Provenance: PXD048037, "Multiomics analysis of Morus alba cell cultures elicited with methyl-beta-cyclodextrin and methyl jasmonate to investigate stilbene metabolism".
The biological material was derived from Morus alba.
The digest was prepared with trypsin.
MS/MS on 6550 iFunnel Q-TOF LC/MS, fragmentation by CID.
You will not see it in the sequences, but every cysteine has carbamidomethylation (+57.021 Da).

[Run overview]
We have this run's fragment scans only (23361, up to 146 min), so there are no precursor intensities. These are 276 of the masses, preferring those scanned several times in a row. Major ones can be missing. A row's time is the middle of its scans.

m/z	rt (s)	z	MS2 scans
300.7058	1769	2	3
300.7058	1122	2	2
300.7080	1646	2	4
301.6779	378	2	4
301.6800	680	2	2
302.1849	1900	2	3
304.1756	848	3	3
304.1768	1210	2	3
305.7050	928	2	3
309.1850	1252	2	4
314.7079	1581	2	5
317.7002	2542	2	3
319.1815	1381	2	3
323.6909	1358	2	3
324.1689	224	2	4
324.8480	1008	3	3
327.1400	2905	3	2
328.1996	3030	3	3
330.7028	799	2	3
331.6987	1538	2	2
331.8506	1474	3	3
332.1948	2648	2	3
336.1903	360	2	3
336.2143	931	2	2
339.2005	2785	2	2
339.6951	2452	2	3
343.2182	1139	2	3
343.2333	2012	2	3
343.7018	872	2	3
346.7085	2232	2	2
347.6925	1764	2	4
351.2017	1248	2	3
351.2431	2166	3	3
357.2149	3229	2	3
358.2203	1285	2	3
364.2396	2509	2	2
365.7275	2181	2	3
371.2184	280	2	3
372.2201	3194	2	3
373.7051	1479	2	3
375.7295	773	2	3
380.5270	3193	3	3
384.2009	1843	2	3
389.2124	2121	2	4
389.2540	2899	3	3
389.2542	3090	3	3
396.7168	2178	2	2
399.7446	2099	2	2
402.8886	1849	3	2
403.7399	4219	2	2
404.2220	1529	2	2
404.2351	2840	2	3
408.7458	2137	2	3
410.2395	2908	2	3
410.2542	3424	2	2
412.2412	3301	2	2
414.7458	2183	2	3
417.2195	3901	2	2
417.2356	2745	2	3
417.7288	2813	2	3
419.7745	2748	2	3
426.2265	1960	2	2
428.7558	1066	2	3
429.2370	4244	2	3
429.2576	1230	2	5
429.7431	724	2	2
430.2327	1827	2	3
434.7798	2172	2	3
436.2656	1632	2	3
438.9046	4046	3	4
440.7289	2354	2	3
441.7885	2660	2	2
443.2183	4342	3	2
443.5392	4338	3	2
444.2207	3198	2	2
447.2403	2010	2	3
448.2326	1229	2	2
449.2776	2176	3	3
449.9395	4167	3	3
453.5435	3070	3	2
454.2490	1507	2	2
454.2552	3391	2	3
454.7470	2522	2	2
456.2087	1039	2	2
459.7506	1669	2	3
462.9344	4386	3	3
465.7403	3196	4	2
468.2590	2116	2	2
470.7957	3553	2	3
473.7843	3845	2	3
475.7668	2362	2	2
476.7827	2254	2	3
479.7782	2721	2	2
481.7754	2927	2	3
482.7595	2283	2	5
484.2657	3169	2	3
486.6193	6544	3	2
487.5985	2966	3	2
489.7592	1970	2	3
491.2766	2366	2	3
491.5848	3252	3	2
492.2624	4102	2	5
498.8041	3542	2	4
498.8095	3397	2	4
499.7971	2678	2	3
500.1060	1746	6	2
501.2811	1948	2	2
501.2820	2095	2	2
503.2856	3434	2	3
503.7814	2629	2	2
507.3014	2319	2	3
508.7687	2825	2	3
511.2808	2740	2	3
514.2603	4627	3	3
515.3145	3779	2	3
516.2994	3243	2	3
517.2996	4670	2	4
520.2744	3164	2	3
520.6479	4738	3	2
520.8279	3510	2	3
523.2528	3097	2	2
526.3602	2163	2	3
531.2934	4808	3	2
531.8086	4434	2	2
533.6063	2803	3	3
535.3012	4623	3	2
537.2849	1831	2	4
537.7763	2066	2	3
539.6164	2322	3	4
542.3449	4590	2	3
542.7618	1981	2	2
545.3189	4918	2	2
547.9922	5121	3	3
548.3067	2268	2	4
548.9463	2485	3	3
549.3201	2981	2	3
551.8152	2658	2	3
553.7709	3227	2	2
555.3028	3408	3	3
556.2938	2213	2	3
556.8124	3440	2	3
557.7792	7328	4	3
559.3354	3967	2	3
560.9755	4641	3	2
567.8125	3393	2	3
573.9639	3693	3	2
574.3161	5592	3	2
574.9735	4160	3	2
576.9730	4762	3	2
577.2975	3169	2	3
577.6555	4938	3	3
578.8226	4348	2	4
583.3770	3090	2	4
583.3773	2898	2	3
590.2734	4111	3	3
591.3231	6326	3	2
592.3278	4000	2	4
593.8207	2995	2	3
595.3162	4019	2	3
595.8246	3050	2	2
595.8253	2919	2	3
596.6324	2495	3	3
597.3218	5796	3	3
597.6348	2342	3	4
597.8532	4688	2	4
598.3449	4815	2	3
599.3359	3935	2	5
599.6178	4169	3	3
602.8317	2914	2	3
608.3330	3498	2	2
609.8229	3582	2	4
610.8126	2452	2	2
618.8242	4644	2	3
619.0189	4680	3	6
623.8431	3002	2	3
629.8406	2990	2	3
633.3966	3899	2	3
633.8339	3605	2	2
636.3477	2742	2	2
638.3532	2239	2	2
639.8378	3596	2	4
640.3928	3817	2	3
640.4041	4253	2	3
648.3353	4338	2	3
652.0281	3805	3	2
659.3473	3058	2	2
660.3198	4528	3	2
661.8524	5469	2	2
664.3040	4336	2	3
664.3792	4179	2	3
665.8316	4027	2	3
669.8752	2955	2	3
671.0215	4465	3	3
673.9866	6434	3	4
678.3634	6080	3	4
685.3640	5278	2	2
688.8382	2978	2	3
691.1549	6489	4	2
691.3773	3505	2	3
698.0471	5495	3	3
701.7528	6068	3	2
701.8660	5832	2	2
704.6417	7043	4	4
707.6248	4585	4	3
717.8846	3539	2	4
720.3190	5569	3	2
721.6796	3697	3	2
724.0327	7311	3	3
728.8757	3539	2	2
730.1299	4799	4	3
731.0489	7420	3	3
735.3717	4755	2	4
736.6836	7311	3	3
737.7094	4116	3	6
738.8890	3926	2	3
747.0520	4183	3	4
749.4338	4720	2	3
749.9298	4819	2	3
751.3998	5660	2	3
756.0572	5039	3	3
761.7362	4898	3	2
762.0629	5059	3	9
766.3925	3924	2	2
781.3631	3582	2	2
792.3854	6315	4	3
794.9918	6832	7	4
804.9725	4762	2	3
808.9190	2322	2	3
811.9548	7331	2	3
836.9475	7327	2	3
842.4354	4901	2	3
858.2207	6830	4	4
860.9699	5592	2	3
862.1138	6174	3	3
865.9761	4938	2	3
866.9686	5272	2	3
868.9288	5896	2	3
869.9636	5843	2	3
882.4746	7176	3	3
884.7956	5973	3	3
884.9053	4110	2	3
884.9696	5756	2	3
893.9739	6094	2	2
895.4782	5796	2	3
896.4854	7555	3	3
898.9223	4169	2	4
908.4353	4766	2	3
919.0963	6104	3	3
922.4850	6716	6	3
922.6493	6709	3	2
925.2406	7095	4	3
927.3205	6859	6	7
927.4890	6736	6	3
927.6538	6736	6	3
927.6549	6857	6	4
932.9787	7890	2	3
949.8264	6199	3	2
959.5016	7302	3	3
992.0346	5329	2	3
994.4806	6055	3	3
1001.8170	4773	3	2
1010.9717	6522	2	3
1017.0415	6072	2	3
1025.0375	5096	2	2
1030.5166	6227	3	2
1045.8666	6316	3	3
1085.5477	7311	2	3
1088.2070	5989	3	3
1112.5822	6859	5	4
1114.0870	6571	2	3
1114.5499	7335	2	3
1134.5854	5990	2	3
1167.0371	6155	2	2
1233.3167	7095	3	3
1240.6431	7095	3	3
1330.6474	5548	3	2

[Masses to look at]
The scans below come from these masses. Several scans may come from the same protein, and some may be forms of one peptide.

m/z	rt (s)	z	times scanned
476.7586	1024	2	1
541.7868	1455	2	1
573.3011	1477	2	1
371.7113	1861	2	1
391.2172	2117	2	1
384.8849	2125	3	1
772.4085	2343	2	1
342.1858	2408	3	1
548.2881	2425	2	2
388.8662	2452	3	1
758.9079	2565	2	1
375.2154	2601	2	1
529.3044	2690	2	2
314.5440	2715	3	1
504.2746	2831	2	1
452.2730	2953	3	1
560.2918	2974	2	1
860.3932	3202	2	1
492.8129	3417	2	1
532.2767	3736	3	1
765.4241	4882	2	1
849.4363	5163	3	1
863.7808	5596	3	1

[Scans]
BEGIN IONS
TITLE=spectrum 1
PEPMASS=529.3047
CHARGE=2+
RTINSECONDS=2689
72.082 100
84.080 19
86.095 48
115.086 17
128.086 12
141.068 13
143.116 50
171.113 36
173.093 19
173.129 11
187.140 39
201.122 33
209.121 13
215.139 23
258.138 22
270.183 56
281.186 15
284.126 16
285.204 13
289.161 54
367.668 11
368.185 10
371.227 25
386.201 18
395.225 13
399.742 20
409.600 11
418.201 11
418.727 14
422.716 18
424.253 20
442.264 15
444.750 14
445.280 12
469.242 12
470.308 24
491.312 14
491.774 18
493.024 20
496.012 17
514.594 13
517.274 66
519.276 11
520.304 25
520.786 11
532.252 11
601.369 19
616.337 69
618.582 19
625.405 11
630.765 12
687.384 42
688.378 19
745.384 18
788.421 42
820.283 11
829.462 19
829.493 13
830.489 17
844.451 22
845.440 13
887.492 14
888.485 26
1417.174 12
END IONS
Best match: GIVTAVVENR (prob. 99%)
Protein: Uncharacterized protein (L484_007960, W9RBM2, Morus notabilis)
Ion assignments: 289.16 y2 | 418.20 y3 | 517.27 y4 | 616.34 y5 | 687.38 y6 | 788.42 y7 | 887.49 y8 | 171.11 b2 | 270.18 b3 | 371.23 b4 | 442.26 b5 | 386.20 y7-NH3++ | 424.25 b5-H2O | 143.12 a2 | 520.30 precursor-H2O++ | 520.79 precursor-NH3++ | 173.09 internal-TA | 173.13 internal-VT-CO | 201.12 internal-VT | 72.08 imm V | 86.10 imm L/I

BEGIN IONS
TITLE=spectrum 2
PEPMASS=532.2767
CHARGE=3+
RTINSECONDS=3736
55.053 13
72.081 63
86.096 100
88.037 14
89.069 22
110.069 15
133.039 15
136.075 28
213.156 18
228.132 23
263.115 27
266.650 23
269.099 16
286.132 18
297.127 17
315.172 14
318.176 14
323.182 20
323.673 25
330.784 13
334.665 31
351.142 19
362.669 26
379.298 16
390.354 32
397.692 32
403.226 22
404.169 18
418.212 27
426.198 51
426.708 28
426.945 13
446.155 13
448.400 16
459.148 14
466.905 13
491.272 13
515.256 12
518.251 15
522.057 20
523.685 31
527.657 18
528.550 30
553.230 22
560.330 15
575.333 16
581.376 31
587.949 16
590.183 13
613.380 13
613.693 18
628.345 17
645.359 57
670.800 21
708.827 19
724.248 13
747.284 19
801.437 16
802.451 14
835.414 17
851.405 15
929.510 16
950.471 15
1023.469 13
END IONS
Best match: HFHMLGAGVIEEVR (prob. 90%)
Protein: Nucleolysin TIAR (L484_008158, W9S9K5, Morus notabilis)
Ion assignments: 403.23 y3 | 645.36 y5 | 323.18 y5++ | 801.44 y7 | 929.51 y9 | 553.23 b4 | 397.69 b7++ | 851.41 b8 | 426.20 b8++ | 950.47 b9 | 72.08 imm V | 86.10 imm L/I | 110.07 imm H

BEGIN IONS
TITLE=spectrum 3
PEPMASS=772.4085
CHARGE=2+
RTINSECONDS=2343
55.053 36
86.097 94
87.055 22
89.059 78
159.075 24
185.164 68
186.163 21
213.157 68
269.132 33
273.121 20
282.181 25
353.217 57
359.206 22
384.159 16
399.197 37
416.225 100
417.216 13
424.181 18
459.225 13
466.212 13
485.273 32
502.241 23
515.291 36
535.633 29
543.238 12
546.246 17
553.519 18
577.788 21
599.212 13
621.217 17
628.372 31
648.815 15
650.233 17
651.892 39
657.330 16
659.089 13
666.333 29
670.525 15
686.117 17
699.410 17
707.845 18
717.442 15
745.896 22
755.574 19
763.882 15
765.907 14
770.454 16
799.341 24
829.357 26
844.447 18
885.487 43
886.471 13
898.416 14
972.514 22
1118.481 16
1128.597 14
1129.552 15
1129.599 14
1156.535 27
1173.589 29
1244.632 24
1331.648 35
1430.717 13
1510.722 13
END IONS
Best match: IVSANSSDAAIVGPSR (prob. 99%)
Protein: YTH domain-containing family protein (L484_003931, W9QYM7, Morus notabilis)
Ion assignments: 359.21 y3 | 416.23 y4 | 515.29 y5 | 628.37 y6 | 699.41 y7 | 770.45 y8 | 885.49 y9 | 972.51 y10 | 1173.59 y12 | 1244.63 y13 | 1331.65 y14 | 666.33 y14++ | 1430.72 y15 | 213.16 b2 | 485.27 b5 | 1128.60 b12 | 399.20 y4-NH3 | 657.33 y14-H2O++ | 282.18 b3-H2O | 353.22 b4-H2O | 898.42 b10-H2O | 185.16 a2 | 763.88 precursor-NH3++ | 159.08 internal-SA | 273.12 internal-SAN | 86.10 imm L/I | 87.06 imm N | 1129.60 b12 isotope

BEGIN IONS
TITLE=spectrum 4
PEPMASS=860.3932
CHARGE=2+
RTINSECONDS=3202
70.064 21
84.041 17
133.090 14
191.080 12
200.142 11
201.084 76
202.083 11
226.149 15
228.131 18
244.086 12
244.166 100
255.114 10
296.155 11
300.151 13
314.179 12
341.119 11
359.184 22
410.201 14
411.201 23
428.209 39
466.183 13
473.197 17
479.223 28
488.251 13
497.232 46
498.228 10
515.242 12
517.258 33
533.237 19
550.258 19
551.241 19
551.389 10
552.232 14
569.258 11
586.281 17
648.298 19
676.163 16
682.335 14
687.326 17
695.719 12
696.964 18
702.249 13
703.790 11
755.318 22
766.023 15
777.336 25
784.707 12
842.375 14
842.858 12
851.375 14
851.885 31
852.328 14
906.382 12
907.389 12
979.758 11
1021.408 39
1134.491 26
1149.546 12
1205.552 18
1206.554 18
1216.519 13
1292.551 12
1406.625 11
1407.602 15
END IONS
Best match: EALNSALDEEMSADPK (prob. 99%)
Protein: Pyruvate dehydrogenase E1 component subunit beta (L484_017496, W9QLC8, Morus notabilis)
Ion assignments: 244.17 y2 | 359.18 y3 | 517.26 y5 | 648.30 y6 | 777.34 y7 | 906.38 y8 | 1021.41 y9 | 1134.49 y10 | 1205.55 y11 | 1292.55 y12 | 1406.63 y13 | 201.08 b2 | 428.21 b4 | 515.24 b5 | 586.28 b6 | 296.16 b3-H2O | 410.20 b4-H2O | 497.23 b5-H2O | 498.23 b5-NH3 | 569.26 b6-NH3 | 682.34 b7-NH3 | 851.38 precursor-H2O++ | 851.89 precursor-NH3++ | 202.08 internal-NS | 228.13 internal-LN | 300.15 internal-ALD | 70.06 imm P | 907.39 y8 isotope | 1206.55 y11 isotope

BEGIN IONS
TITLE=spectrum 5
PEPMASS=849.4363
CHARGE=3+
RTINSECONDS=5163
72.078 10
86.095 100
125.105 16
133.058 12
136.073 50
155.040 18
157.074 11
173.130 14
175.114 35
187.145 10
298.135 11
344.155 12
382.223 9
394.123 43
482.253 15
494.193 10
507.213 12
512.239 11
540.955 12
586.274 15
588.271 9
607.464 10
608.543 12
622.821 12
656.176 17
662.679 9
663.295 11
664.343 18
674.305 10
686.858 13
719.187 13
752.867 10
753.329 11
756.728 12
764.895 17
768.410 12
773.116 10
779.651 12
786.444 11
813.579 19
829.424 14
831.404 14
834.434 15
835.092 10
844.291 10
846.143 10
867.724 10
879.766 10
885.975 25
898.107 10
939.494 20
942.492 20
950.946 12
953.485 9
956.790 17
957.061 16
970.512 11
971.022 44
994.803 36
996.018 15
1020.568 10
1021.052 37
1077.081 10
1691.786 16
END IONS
Best match: YDDIVGILETDDVKDLKPLNDR (prob. 90%)
Protein: 20 kDa chaperonin, chloroplastic (L484_004086, W9R4V1, Morus notabilis)
Ion assignments: 764.90 y13++ | 829.42 y14++ | 885.98 y15++ | 942.49 y16++ | 971.02 y17++ | 1020.57 y18++ | 1077.08 y19++ | 394.12 b3 | 507.21 b4 | 663.30 b6 | 1691.79 b15 | 588.27 b5-H2O | 72.08 imm V | 86.10 imm L/I | 136.07 imm Y

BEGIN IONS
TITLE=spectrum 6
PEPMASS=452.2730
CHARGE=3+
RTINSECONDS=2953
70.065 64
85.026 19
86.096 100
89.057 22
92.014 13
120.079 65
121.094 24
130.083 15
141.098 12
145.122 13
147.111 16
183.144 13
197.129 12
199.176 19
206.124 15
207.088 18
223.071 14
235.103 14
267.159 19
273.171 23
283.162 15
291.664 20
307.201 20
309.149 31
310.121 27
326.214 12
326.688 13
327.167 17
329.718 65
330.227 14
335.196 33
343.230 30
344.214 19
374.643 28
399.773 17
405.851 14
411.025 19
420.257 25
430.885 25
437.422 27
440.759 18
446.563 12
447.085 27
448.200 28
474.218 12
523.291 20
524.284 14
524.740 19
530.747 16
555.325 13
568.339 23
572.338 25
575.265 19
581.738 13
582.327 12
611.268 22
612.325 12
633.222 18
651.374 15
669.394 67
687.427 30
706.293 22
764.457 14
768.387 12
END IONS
Best match: FSKPLLPTQPVK (prob. 95%)
Protein: YTH domain-containing family protein (L484_018461, W9QDD6, Morus notabilis)
Ion assignments: 147.11 y1 | 343.23 y3 | 572.34 y5 | 669.39 y6 | 335.20 y6++ | 235.10 b2 | 555.33 b10++ | 130.08 y1-NH3 | 651.37 y6-H2O | 326.69 y6-NH3++ | 764.46 y7-H2O | 70.07 imm P | 86.10 imm L/I | 120.08 imm F

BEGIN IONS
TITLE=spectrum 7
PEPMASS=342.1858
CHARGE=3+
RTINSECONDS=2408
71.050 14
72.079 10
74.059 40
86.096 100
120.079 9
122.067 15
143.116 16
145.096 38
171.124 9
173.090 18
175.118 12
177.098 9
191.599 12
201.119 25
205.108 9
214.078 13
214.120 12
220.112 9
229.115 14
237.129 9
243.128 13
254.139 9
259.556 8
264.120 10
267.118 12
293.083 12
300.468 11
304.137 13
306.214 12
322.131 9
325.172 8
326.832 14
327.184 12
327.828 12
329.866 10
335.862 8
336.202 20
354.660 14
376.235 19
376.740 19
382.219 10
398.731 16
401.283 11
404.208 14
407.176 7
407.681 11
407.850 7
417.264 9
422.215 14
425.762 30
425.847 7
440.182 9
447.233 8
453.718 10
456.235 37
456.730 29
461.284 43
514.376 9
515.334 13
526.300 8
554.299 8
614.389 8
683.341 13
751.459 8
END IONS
Best match: IDLELEHR (prob. 95%)
Protein: GDSL esterase/lipase (L484_027679, W9RCN6, Morus notabilis)
Ion assignments: 175.12 y1 | 554.30 y4 | 683.34 y5 | 456.24 y7++ | 229.12 b2 | 447.23 y7-H2O++ | 201.12 a2 | 86.10 imm L/I

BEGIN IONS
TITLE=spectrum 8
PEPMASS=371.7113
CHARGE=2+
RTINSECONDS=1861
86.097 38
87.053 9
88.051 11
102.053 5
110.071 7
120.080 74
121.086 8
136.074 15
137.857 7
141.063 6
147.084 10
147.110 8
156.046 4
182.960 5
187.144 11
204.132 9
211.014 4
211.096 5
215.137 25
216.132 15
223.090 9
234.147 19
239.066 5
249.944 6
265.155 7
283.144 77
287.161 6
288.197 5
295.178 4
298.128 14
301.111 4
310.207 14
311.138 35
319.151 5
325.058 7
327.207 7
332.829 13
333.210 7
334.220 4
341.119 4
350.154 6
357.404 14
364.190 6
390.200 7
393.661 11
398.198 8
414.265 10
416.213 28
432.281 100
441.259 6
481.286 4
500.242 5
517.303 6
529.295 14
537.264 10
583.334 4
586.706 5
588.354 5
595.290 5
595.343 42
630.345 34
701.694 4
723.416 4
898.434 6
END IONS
Best match: no reliable match

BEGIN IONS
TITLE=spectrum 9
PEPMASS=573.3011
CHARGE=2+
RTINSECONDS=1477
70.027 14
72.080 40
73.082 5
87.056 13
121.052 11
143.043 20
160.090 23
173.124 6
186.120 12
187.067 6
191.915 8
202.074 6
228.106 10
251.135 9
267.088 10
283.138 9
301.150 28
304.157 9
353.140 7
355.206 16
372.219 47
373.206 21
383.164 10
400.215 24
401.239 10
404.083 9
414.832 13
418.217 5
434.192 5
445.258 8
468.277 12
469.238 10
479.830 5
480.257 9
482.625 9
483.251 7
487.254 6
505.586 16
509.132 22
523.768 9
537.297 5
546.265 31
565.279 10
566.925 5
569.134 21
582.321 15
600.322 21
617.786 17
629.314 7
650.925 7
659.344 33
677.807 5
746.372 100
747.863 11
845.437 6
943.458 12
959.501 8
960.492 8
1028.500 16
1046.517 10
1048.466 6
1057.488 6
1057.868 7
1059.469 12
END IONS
Best match: VSNVSLGANER (prob. 99%)
Protein: Protein vip1 (L484_017758, W9RDT5, Morus notabilis)
Ion assignments: 304.16 y2 | 546.27 y5 | 659.34 y6 | 746.37 y7 | 845.44 y8 | 959.50 y9 | 480.26 y9++ | 1046.52 y10 | 523.77 y10++ | 301.15 b3 | 400.22 b4 | 487.25 b5 | 1028.50 y10-H2O | 283.14 b3-H2O | 469.24 b5-H2O | 582.32 b6-H2O | 72.08 imm V | 87.06 imm N

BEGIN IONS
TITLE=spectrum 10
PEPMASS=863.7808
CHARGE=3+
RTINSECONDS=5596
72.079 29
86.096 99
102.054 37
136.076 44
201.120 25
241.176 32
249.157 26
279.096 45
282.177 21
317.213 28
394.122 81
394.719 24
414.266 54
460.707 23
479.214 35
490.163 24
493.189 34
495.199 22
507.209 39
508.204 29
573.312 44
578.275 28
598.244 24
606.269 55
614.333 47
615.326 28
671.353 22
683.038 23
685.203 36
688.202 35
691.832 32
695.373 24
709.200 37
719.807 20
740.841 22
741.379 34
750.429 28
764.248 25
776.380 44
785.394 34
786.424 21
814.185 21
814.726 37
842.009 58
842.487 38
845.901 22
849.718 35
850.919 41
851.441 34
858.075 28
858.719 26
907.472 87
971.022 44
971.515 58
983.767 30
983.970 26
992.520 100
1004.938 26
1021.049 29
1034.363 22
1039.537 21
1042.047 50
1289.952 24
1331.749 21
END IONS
Best match: YDDIVGILETDDVKDLK(carb)PLNDR (prob. 15%); else YDDIVGILETDDVK(carb)DLKPLNDR (prob. 15%)
The site of the modification is ambiguous.
Protein: 20 kDa chaperonin, chloroplastic (L484_004086, W9R4V1, Morus notabilis), if the peptide is right
Ion assignments (first sequence): 614.33 y5 | 850.92 y14++ | 907.47 y15++ | 992.52 y17++ | 1042.05 y18++ | 279.10 b2 | 394.12 b3 | 507.21 b4 | 606.27 b5 | 776.38 b7 | 479.21 a4 | 578.28 a5 | 72.08 imm V | 86.10 imm L/I | 102.05 imm E | 136.08 imm Y

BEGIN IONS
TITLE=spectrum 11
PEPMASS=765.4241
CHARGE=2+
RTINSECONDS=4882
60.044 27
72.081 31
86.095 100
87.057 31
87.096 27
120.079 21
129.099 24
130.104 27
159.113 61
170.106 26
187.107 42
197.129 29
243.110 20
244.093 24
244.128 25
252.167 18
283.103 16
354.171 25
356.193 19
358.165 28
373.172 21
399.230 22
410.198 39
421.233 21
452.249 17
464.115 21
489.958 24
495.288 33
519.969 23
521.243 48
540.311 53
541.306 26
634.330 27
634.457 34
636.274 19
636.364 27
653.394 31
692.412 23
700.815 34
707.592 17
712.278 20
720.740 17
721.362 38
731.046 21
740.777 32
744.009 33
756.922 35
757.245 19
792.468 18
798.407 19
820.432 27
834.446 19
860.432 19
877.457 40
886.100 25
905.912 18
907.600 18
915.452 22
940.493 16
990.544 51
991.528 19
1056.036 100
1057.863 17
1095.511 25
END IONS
Best match: LGANAILGVSLSVCR (prob. 99%)
Protein: phosphopyruvate hydratase (L484_004312, W9SEQ1, Morus notabilis)
Ion assignments: 521.24 y4 | 634.33 y5 | 721.36 y6 | 820.43 y7 | 877.46 y8 | 990.54 y9 | 356.19 b4 | 540.31 b6 | 653.39 b7 | 860.43 y8-NH3 | 410.20 b5-NH3 | 636.36 b7-NH3 | 692.41 b8-H2O | 792.47 b9-NH3 | 756.92 precursor-NH3++ | 243.11 internal-GAN | 244.13 internal-GVS | 60.04 imm S | 72.08 imm V | 86.10 imm L/I

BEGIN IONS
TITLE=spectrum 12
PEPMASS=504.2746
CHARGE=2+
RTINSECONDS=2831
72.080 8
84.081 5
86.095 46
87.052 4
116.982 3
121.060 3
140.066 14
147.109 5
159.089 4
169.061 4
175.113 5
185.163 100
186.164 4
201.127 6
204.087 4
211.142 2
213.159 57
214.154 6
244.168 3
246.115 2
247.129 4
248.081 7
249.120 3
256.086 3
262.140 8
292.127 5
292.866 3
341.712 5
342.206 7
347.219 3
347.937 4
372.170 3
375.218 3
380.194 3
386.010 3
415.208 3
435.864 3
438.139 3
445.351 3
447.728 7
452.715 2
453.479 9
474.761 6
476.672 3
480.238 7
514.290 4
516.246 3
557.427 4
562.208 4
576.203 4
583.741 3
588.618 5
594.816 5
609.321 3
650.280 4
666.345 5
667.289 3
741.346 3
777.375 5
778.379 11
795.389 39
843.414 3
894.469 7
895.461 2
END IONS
Best match: LVEGSFLDK (prob. 99%)
Protein: ubiquitinyl hydrolase 1 (L484_024018, W9RXQ9, Morus notabilis)
Ion assignments: 262.14 y2 | 375.22 y3 | 609.32 y5 | 666.35 y6 | 795.39 y7 | 894.47 y8 | 447.73 y8++ | 213.16 b2 | 342.21 b3 | 777.38 y7-H2O | 843.41 b8-H2O | 185.16 a2 | 292.13 internal-GSF | 72.08 imm V | 84.08 imm K-NH3 | 86.10 imm L/I | 186.16 a2 isotope

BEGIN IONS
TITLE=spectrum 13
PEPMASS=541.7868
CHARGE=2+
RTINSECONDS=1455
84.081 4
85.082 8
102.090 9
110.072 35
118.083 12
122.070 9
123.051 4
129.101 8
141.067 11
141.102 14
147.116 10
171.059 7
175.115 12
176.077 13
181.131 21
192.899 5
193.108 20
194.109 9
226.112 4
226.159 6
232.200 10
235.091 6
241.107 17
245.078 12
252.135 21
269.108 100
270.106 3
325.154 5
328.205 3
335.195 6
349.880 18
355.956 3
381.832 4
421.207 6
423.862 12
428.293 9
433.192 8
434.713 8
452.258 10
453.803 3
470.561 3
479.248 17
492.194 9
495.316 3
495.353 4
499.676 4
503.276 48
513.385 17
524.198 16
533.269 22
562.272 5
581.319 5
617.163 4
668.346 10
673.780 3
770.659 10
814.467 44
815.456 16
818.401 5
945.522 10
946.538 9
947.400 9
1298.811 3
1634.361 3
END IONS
Best match: HMPLTPATSK (prob. 98%)
Protein: D-3-phosphoglycerate dehydrogenase (L484_004985, W9S6H0, Morus notabilis)
Ion assignments: 147.12 y1 | 335.20 y3 | 503.28 y5 | 814.47 y8 | 945.52 y9 | 269.11 b2 | 479.25 b4 | 129.10 y1-H2O | 562.27 b5-H2O | 241.11 a2 | 533.27 precursor-NH3++ | 84.08 imm K-NH3 | 110.07 imm H

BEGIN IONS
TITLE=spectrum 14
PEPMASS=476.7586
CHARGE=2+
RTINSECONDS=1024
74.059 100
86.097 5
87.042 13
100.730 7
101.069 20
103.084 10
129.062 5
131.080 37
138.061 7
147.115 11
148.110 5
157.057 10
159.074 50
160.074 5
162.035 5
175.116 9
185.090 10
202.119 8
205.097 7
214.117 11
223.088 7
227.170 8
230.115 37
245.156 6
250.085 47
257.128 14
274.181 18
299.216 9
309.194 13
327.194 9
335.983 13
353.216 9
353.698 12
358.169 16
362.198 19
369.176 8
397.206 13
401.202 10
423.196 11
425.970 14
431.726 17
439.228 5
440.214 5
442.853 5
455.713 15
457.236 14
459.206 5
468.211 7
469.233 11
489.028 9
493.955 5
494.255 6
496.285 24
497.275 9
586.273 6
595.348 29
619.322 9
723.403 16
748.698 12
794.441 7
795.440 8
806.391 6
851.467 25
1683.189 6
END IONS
Best match: TGAQVVYSK (prob. 99%)
Protein: 20 kDa chaperonin, chloroplastic (L484_004086, W9R4V1, Morus notabilis)
Ion assignments: 147.12 y1 | 397.21 y3 | 496.29 y4 | 595.35 y5 | 723.40 y6 | 794.44 y7 | 851.47 y8 | 159.07 b2 | 230.12 b3 | 358.17 b4 | 457.24 b5 | 806.39 b8 | 353.70 y6-NH3++ | 439.23 b5-H2O | 440.21 b5-NH3 | 74.06 a1 | 131.08 a2 | 202.12 a3

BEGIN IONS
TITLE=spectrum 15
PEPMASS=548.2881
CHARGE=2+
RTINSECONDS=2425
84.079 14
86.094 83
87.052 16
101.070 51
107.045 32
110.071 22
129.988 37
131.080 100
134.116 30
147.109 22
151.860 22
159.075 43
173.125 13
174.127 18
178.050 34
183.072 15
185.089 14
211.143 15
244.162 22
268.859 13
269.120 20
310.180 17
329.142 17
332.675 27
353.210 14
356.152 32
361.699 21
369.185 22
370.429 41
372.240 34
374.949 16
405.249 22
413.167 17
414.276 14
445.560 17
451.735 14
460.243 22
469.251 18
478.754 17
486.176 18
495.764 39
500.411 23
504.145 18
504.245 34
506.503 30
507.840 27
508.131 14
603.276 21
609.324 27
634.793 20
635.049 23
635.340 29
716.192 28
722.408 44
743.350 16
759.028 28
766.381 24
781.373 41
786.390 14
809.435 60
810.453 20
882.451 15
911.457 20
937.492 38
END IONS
Best match: SAQSLGELYK (prob. 99%)
Protein: phosphopyruvate hydratase (L484_004312, W9SEQ1, Morus notabilis)
Ion assignments: 310.18 y2 | 609.32 y5 | 722.41 y6 | 361.70 y6++ | 809.44 y7 | 937.49 y8 | 469.25 y8++ | 159.08 b2 | 786.39 b8 | 405.25 y3-H2O | 460.24 y8-H2O++ | 495.76 y9-H2O++ | 269.12 b3-H2O | 356.15 b4-H2O | 131.08 a2 | 84.08 imm K-NH3 | 86.09 imm L/I | 101.07 imm Q

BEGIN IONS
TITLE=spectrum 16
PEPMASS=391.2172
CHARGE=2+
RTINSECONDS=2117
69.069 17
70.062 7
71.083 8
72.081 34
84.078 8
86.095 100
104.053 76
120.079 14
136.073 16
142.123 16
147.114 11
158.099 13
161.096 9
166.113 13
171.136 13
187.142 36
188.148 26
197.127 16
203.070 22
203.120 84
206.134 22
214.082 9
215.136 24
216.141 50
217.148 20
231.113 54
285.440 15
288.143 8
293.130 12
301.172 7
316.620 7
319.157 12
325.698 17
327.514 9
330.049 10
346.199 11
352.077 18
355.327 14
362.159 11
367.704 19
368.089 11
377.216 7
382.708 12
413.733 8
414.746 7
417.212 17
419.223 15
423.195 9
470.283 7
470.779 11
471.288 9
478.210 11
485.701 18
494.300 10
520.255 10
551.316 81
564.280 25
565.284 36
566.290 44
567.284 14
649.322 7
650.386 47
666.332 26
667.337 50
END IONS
Best match: MVGYALK (prob. 85%)
Protein: Pyruvate dehydrogenase E1 component subunit beta (L484_017496, W9QLC8, Morus notabilis)
Ion assignments: 147.11 y1 | 494.30 y4 | 551.32 y5 | 650.39 y6 | 325.70 y6++ | 231.11 b2 | 288.14 b3 | 203.12 a2 | 382.71 precursor-NH3++ | 72.08 imm V | 86.10 imm L/I | 104.05 imm M | 136.07 imm Y

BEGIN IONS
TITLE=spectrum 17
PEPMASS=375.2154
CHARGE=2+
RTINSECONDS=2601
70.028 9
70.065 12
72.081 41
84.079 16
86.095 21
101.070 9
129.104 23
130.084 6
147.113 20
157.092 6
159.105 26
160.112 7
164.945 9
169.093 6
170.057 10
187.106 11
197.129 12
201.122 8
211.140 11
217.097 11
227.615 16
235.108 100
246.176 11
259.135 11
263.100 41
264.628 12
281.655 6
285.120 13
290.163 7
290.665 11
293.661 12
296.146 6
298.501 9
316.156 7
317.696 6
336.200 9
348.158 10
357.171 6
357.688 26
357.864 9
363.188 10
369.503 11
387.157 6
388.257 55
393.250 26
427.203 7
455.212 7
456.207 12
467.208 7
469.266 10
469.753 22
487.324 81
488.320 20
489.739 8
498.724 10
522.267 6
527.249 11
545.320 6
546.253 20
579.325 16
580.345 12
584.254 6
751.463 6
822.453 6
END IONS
Best match: DFVGALK (prob. 95%)
Protein: indole-3-glycerol-phosphate synthase (L484_004864, W9QFM4, Morus notabilis)
Ion assignments: 147.11 y1 | 388.26 y4 | 487.32 y5 | 317.70 y6++ | 263.10 b2 | 129.10 y1-H2O | 130.08 y1-NH3 | 235.11 a2 | 72.08 imm V | 86.10 imm L/I

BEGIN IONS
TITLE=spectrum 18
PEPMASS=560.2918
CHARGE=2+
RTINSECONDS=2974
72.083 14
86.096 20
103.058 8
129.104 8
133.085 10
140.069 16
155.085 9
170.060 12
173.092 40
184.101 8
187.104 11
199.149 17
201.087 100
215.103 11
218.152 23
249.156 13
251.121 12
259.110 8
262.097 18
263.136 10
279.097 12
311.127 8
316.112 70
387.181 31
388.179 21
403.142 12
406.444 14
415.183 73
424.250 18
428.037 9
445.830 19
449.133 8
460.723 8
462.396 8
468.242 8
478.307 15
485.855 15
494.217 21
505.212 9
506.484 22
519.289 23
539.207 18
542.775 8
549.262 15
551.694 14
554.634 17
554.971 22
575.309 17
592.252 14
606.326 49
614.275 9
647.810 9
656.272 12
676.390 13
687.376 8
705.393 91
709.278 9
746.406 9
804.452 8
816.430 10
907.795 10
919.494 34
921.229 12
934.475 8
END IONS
Best match: AEDVVSGMLAK (prob. 99%)
Protein: Protein vip1 (L484_017758, W9RDT5, Morus notabilis)
Ion assignments: 218.15 y2 | 519.29 y5 | 606.33 y6 | 705.39 y7 | 804.45 y8 | 919.49 y9 | 201.09 b2 | 316.11 b3 | 415.18 b4 | 687.38 y7-H2O | 173.09 a2 | 215.10 internal-DV | 72.08 imm V | 86.10 imm L/I

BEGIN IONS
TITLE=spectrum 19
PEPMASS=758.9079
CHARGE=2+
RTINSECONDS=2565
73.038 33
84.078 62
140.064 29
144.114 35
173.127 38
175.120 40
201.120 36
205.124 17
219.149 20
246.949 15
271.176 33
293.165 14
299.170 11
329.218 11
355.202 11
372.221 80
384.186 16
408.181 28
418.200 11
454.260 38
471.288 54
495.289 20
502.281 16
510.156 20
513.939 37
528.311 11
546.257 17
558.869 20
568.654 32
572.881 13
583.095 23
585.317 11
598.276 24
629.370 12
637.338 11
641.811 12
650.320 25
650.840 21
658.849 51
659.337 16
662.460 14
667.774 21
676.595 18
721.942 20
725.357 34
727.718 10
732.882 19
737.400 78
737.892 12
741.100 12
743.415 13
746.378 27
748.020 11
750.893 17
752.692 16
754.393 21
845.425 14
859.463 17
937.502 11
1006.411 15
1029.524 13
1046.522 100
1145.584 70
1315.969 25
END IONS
Against scan 9, the neutral mass is about 371.21 Da heavier. The peaks in common include that scan's y5, y6, y7, y8 and y10.
Best match: TVK(carb)VSNVSLGANER (prob. 60%); else (carb)-TVKVSNVSLGANER (prob. 30%)
The site of the modification is ambiguous.
Protein: Protein vip1 (L484_017758, W9RDT5, Morus notabilis)
Ion assignments (first sequence): 175.12 y1 | 418.20 y3 | 546.26 y5 | 659.34 y6 | 746.38 y7 | 845.43 y8 | 1046.52 y10 | 1145.58 y11 | 658.85 y12++ | 201.12 b2 | 372.22 b3 | 471.29 b4 | 650.32 y12-NH3++ | 355.20 b3-NH3 | 454.26 b4-NH3 | 754.39 b7-NH3 | 173.13 a2

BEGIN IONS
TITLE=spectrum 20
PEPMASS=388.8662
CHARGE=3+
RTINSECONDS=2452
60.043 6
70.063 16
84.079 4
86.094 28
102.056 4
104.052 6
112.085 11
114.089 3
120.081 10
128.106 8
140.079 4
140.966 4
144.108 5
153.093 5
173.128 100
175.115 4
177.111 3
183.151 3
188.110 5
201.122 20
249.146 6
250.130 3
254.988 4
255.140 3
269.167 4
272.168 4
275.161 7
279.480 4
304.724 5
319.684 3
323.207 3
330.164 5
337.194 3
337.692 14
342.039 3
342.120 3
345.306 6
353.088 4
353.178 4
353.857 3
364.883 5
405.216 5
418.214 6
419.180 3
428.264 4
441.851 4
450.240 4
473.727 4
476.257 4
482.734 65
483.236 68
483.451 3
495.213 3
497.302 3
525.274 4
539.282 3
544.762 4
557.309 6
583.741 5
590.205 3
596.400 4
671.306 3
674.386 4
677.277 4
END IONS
Best match: SIEFMERPR (prob. 98%)
Protein: GDSL esterase/lipase (L484_027679, W9RCN6, Morus notabilis)
Ion assignments: 272.17 y2 | 557.31 y4 | 418.21 y6++ | 482.73 y7++ | 539.28 y8++ | 201.12 b2 | 330.16 b3 | 255.14 y2-NH3 | 473.73 y7-H2O++ | 60.04 a1 | 173.13 a2 | 70.06 imm P | 86.09 imm L/I | 104.05 imm M | 112.09 imm R-NH3 | 120.08 imm F | 483.24 y7++ isotope

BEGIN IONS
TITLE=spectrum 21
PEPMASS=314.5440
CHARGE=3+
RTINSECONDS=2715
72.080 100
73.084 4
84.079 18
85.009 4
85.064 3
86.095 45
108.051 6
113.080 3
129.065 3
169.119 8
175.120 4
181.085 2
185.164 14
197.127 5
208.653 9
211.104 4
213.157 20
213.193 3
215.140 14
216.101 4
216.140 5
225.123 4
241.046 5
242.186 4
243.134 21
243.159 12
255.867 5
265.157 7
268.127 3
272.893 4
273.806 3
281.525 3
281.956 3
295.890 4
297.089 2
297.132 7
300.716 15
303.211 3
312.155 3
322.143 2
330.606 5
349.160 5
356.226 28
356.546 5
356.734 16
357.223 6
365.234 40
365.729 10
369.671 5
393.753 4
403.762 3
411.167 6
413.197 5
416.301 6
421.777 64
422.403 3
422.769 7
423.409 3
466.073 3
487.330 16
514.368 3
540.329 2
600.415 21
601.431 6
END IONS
Best match: VLELALKR (prob. 99%)
Protein: Chaperonin CPN60-2 (L484_026878, W9RE69, Morus notabilis)
Ion assignments: 175.12 y1 | 303.21 y2 | 416.30 y3 | 208.65 y3++ | 487.33 y4 | 600.42 y5 | 300.72 y5++ | 365.23 y6++ | 421.78 y7++ | 213.16 b2 | 356.23 y6-H2O++ | 185.16 a2 | 215.14 internal-LE-CO | 225.12 internal-LE-H2O | 242.19 internal-LK | 243.13 internal-LE | 72.08 imm V | 84.08 imm K-NH3 | 86.10 imm L/I | 73.08 imm V isotope

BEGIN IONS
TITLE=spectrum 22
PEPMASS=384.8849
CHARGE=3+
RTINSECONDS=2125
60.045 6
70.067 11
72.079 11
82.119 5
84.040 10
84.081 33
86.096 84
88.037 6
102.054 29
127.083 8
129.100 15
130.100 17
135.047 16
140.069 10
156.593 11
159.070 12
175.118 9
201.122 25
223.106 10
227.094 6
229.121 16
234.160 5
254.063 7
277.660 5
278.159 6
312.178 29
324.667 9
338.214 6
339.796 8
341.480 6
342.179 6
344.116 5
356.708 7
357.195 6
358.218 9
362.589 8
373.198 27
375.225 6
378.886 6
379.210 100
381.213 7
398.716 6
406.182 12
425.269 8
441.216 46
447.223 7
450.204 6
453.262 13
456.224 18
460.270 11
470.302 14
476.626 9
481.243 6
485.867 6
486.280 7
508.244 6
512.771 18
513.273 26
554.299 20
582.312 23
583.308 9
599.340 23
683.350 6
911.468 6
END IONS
Compared with scan 7, this peptide measures about 128.10 Da heavier. The peaks in common include scan 7's y1, y4, y5 and y7++.
Best match: KIDLELEHR (prob. 99%)
Protein: GDSL esterase/lipase (L484_027679, W9RCN6, Morus notabilis)
Ion assignments: 175.12 y1 | 312.18 y2 | 156.59 y2++ | 441.22 y3 | 554.30 y4 | 277.66 y4++ | 683.35 y5 | 342.18 y5++ | 398.72 y6++ | 911.47 y7 | 456.22 y7++ | 512.77 y8++ | 470.30 b4 | 599.34 b5 | 356.71 b6++ | 447.22 y7-H2O++ | 453.26 b4-NH3 | 582.31 b5-NH3 | 378.89 precursor-H2O+++ | 379.21 precursor-NH3+++ | 84.08 imm K-NH3 | 86.10 imm L/I | 102.05 imm E

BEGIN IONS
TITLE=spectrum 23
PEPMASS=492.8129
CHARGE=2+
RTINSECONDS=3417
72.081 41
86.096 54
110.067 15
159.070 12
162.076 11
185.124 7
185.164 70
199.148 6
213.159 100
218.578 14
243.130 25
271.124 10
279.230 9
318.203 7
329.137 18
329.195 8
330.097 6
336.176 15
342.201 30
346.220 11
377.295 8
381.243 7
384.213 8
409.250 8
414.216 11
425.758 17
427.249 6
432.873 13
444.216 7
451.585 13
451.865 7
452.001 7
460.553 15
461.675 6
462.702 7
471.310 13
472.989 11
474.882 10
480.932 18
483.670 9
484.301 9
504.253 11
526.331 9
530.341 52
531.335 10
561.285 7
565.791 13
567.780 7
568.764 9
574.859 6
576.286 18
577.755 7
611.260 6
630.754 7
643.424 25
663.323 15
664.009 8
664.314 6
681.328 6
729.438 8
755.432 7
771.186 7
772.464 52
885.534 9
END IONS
Compared with scan 21, the neutral mass is about 43.00 Da heavier. The peaks in common include that scan's b2. Shifted by that mass: that scan's y2 to 346.22, y4 to 530.34, y5 to 643.42.
Best match: VLELALK(carb)R (prob. 90%)
Protein: Chaperonin CPN60-2 (L484_026878, W9RE69, Morus notabilis)
Ion assignments: 346.22 y2 | 530.34 y4 | 643.42 y5 | 772.46 y6 | 213.16 b2 | 342.20 b3 | 526.33 b5 | 329.20 y2-NH3 | 755.43 y6-NH3 | 185.16 a2 | 484.30 precursor-NH3++ | 72.08 imm V | 86.10 imm L/I

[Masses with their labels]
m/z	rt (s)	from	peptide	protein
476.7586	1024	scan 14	TGAQVVYSK	20 kDa chaperonin, chloroplastic (W9R4V1)
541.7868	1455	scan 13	HMPLTPATSK	D-3-phosphoglycerate dehydrogenase (W9S6H0)
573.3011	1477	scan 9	VSNVSLGANER	Protein vip1 (W9RDT5)
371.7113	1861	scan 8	unlabelled	-
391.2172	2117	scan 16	MVGYALK	Pyruvate dehydrogenase E1 component subunit beta (W9QLC8)
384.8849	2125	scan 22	KIDLELEHR	GDSL esterase/lipase (W9RCN6)
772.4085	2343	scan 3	IVSANSSDAAIVGPSR	YTH domain-containing family protein (W9QYM7)
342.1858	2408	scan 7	IDLELEHR	GDSL esterase/lipase (W9RCN6)
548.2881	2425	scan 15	SAQSLGELYK	phosphopyruvate hydratase (W9SEQ1)
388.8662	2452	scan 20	SIEFMERPR	GDSL esterase/lipase (W9RCN6)
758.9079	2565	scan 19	TVK(carb)VSNVSLGANER (site uncertain)	Protein vip1 (W9RDT5)
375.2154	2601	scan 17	DFVGALK	indole-3-glycerol-phosphate synthase (W9QFM4)
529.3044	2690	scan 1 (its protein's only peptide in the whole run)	GIVTAVVENR	Uncharacterized protein (W9RBM2) (rests on one peptide)
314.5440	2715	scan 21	VLELALKR	Chaperonin CPN60-2 (W9RE69)
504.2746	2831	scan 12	LVEGSFLDK	ubiquitinyl hydrolase 1 (W9RXQ9)
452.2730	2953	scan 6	FSKPLLPTQPVK	YTH domain-containing family protein (W9QDD6)
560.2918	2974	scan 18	AEDVVSGMLAK	Protein vip1 (W9RDT5)
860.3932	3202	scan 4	EALNSALDEEMSADPK	Pyruvate dehydrogenase E1 component subunit beta (W9QLC8)
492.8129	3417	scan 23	VLELALK(carb)R	Chaperonin CPN60-2 (W9RE69)
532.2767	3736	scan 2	HFHMLGAGVIEEVR	Nucleolysin TIAR (W9S9K5)
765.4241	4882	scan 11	LGANAILGVSLSVCR	phosphopyruvate hydratase (W9SEQ1)
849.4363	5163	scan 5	YDDIVGILETDDVKDLKPLNDR	20 kDa chaperonin, chloroplastic (W9R4V1)
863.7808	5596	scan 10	YDDIVGILETDDVKDLK(carb)PLNDR (only a guess)	20 kDa chaperonin, chloroplastic (W9R4V1), if the peptide is right

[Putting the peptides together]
- Scans 4 and 16: 2 peptides of Pyruvate dehydrogenase E1 component subunit beta (L484_017496, W9QLC8, Morus notabilis). These scans cover residues 43-58 and 251-257 of its 294 residues.
- Scans 5 and 14: 2 peptides of 20 kDa chaperonin, chloroplastic (L484_004086, W9R4V1, Morus notabilis). These scans cover residues 121-129 and 147-168 of its 255 residues. Scan 10 may belong here too.
- Scans 7, 20 and 22: 3 peptides of GDSL esterase/lipase (L484_027679, W9RCN6, Morus notabilis). These scans cover residues 313-321 and 421-429 of its 840 residues.
- Scans 9, 18 and 19: 3 peptides of Protein vip1 (L484_017758, W9RDT5, Morus notabilis). These scans cover residues 15-28 and 116-126 of its 291 residues.
- Scans 11 and 15: 2 peptides of phosphopyruvate hydratase (L484_004312, W9SEQ1, Morus notabilis). These scans cover residues 167-181 and 335-344 of its 538 residues.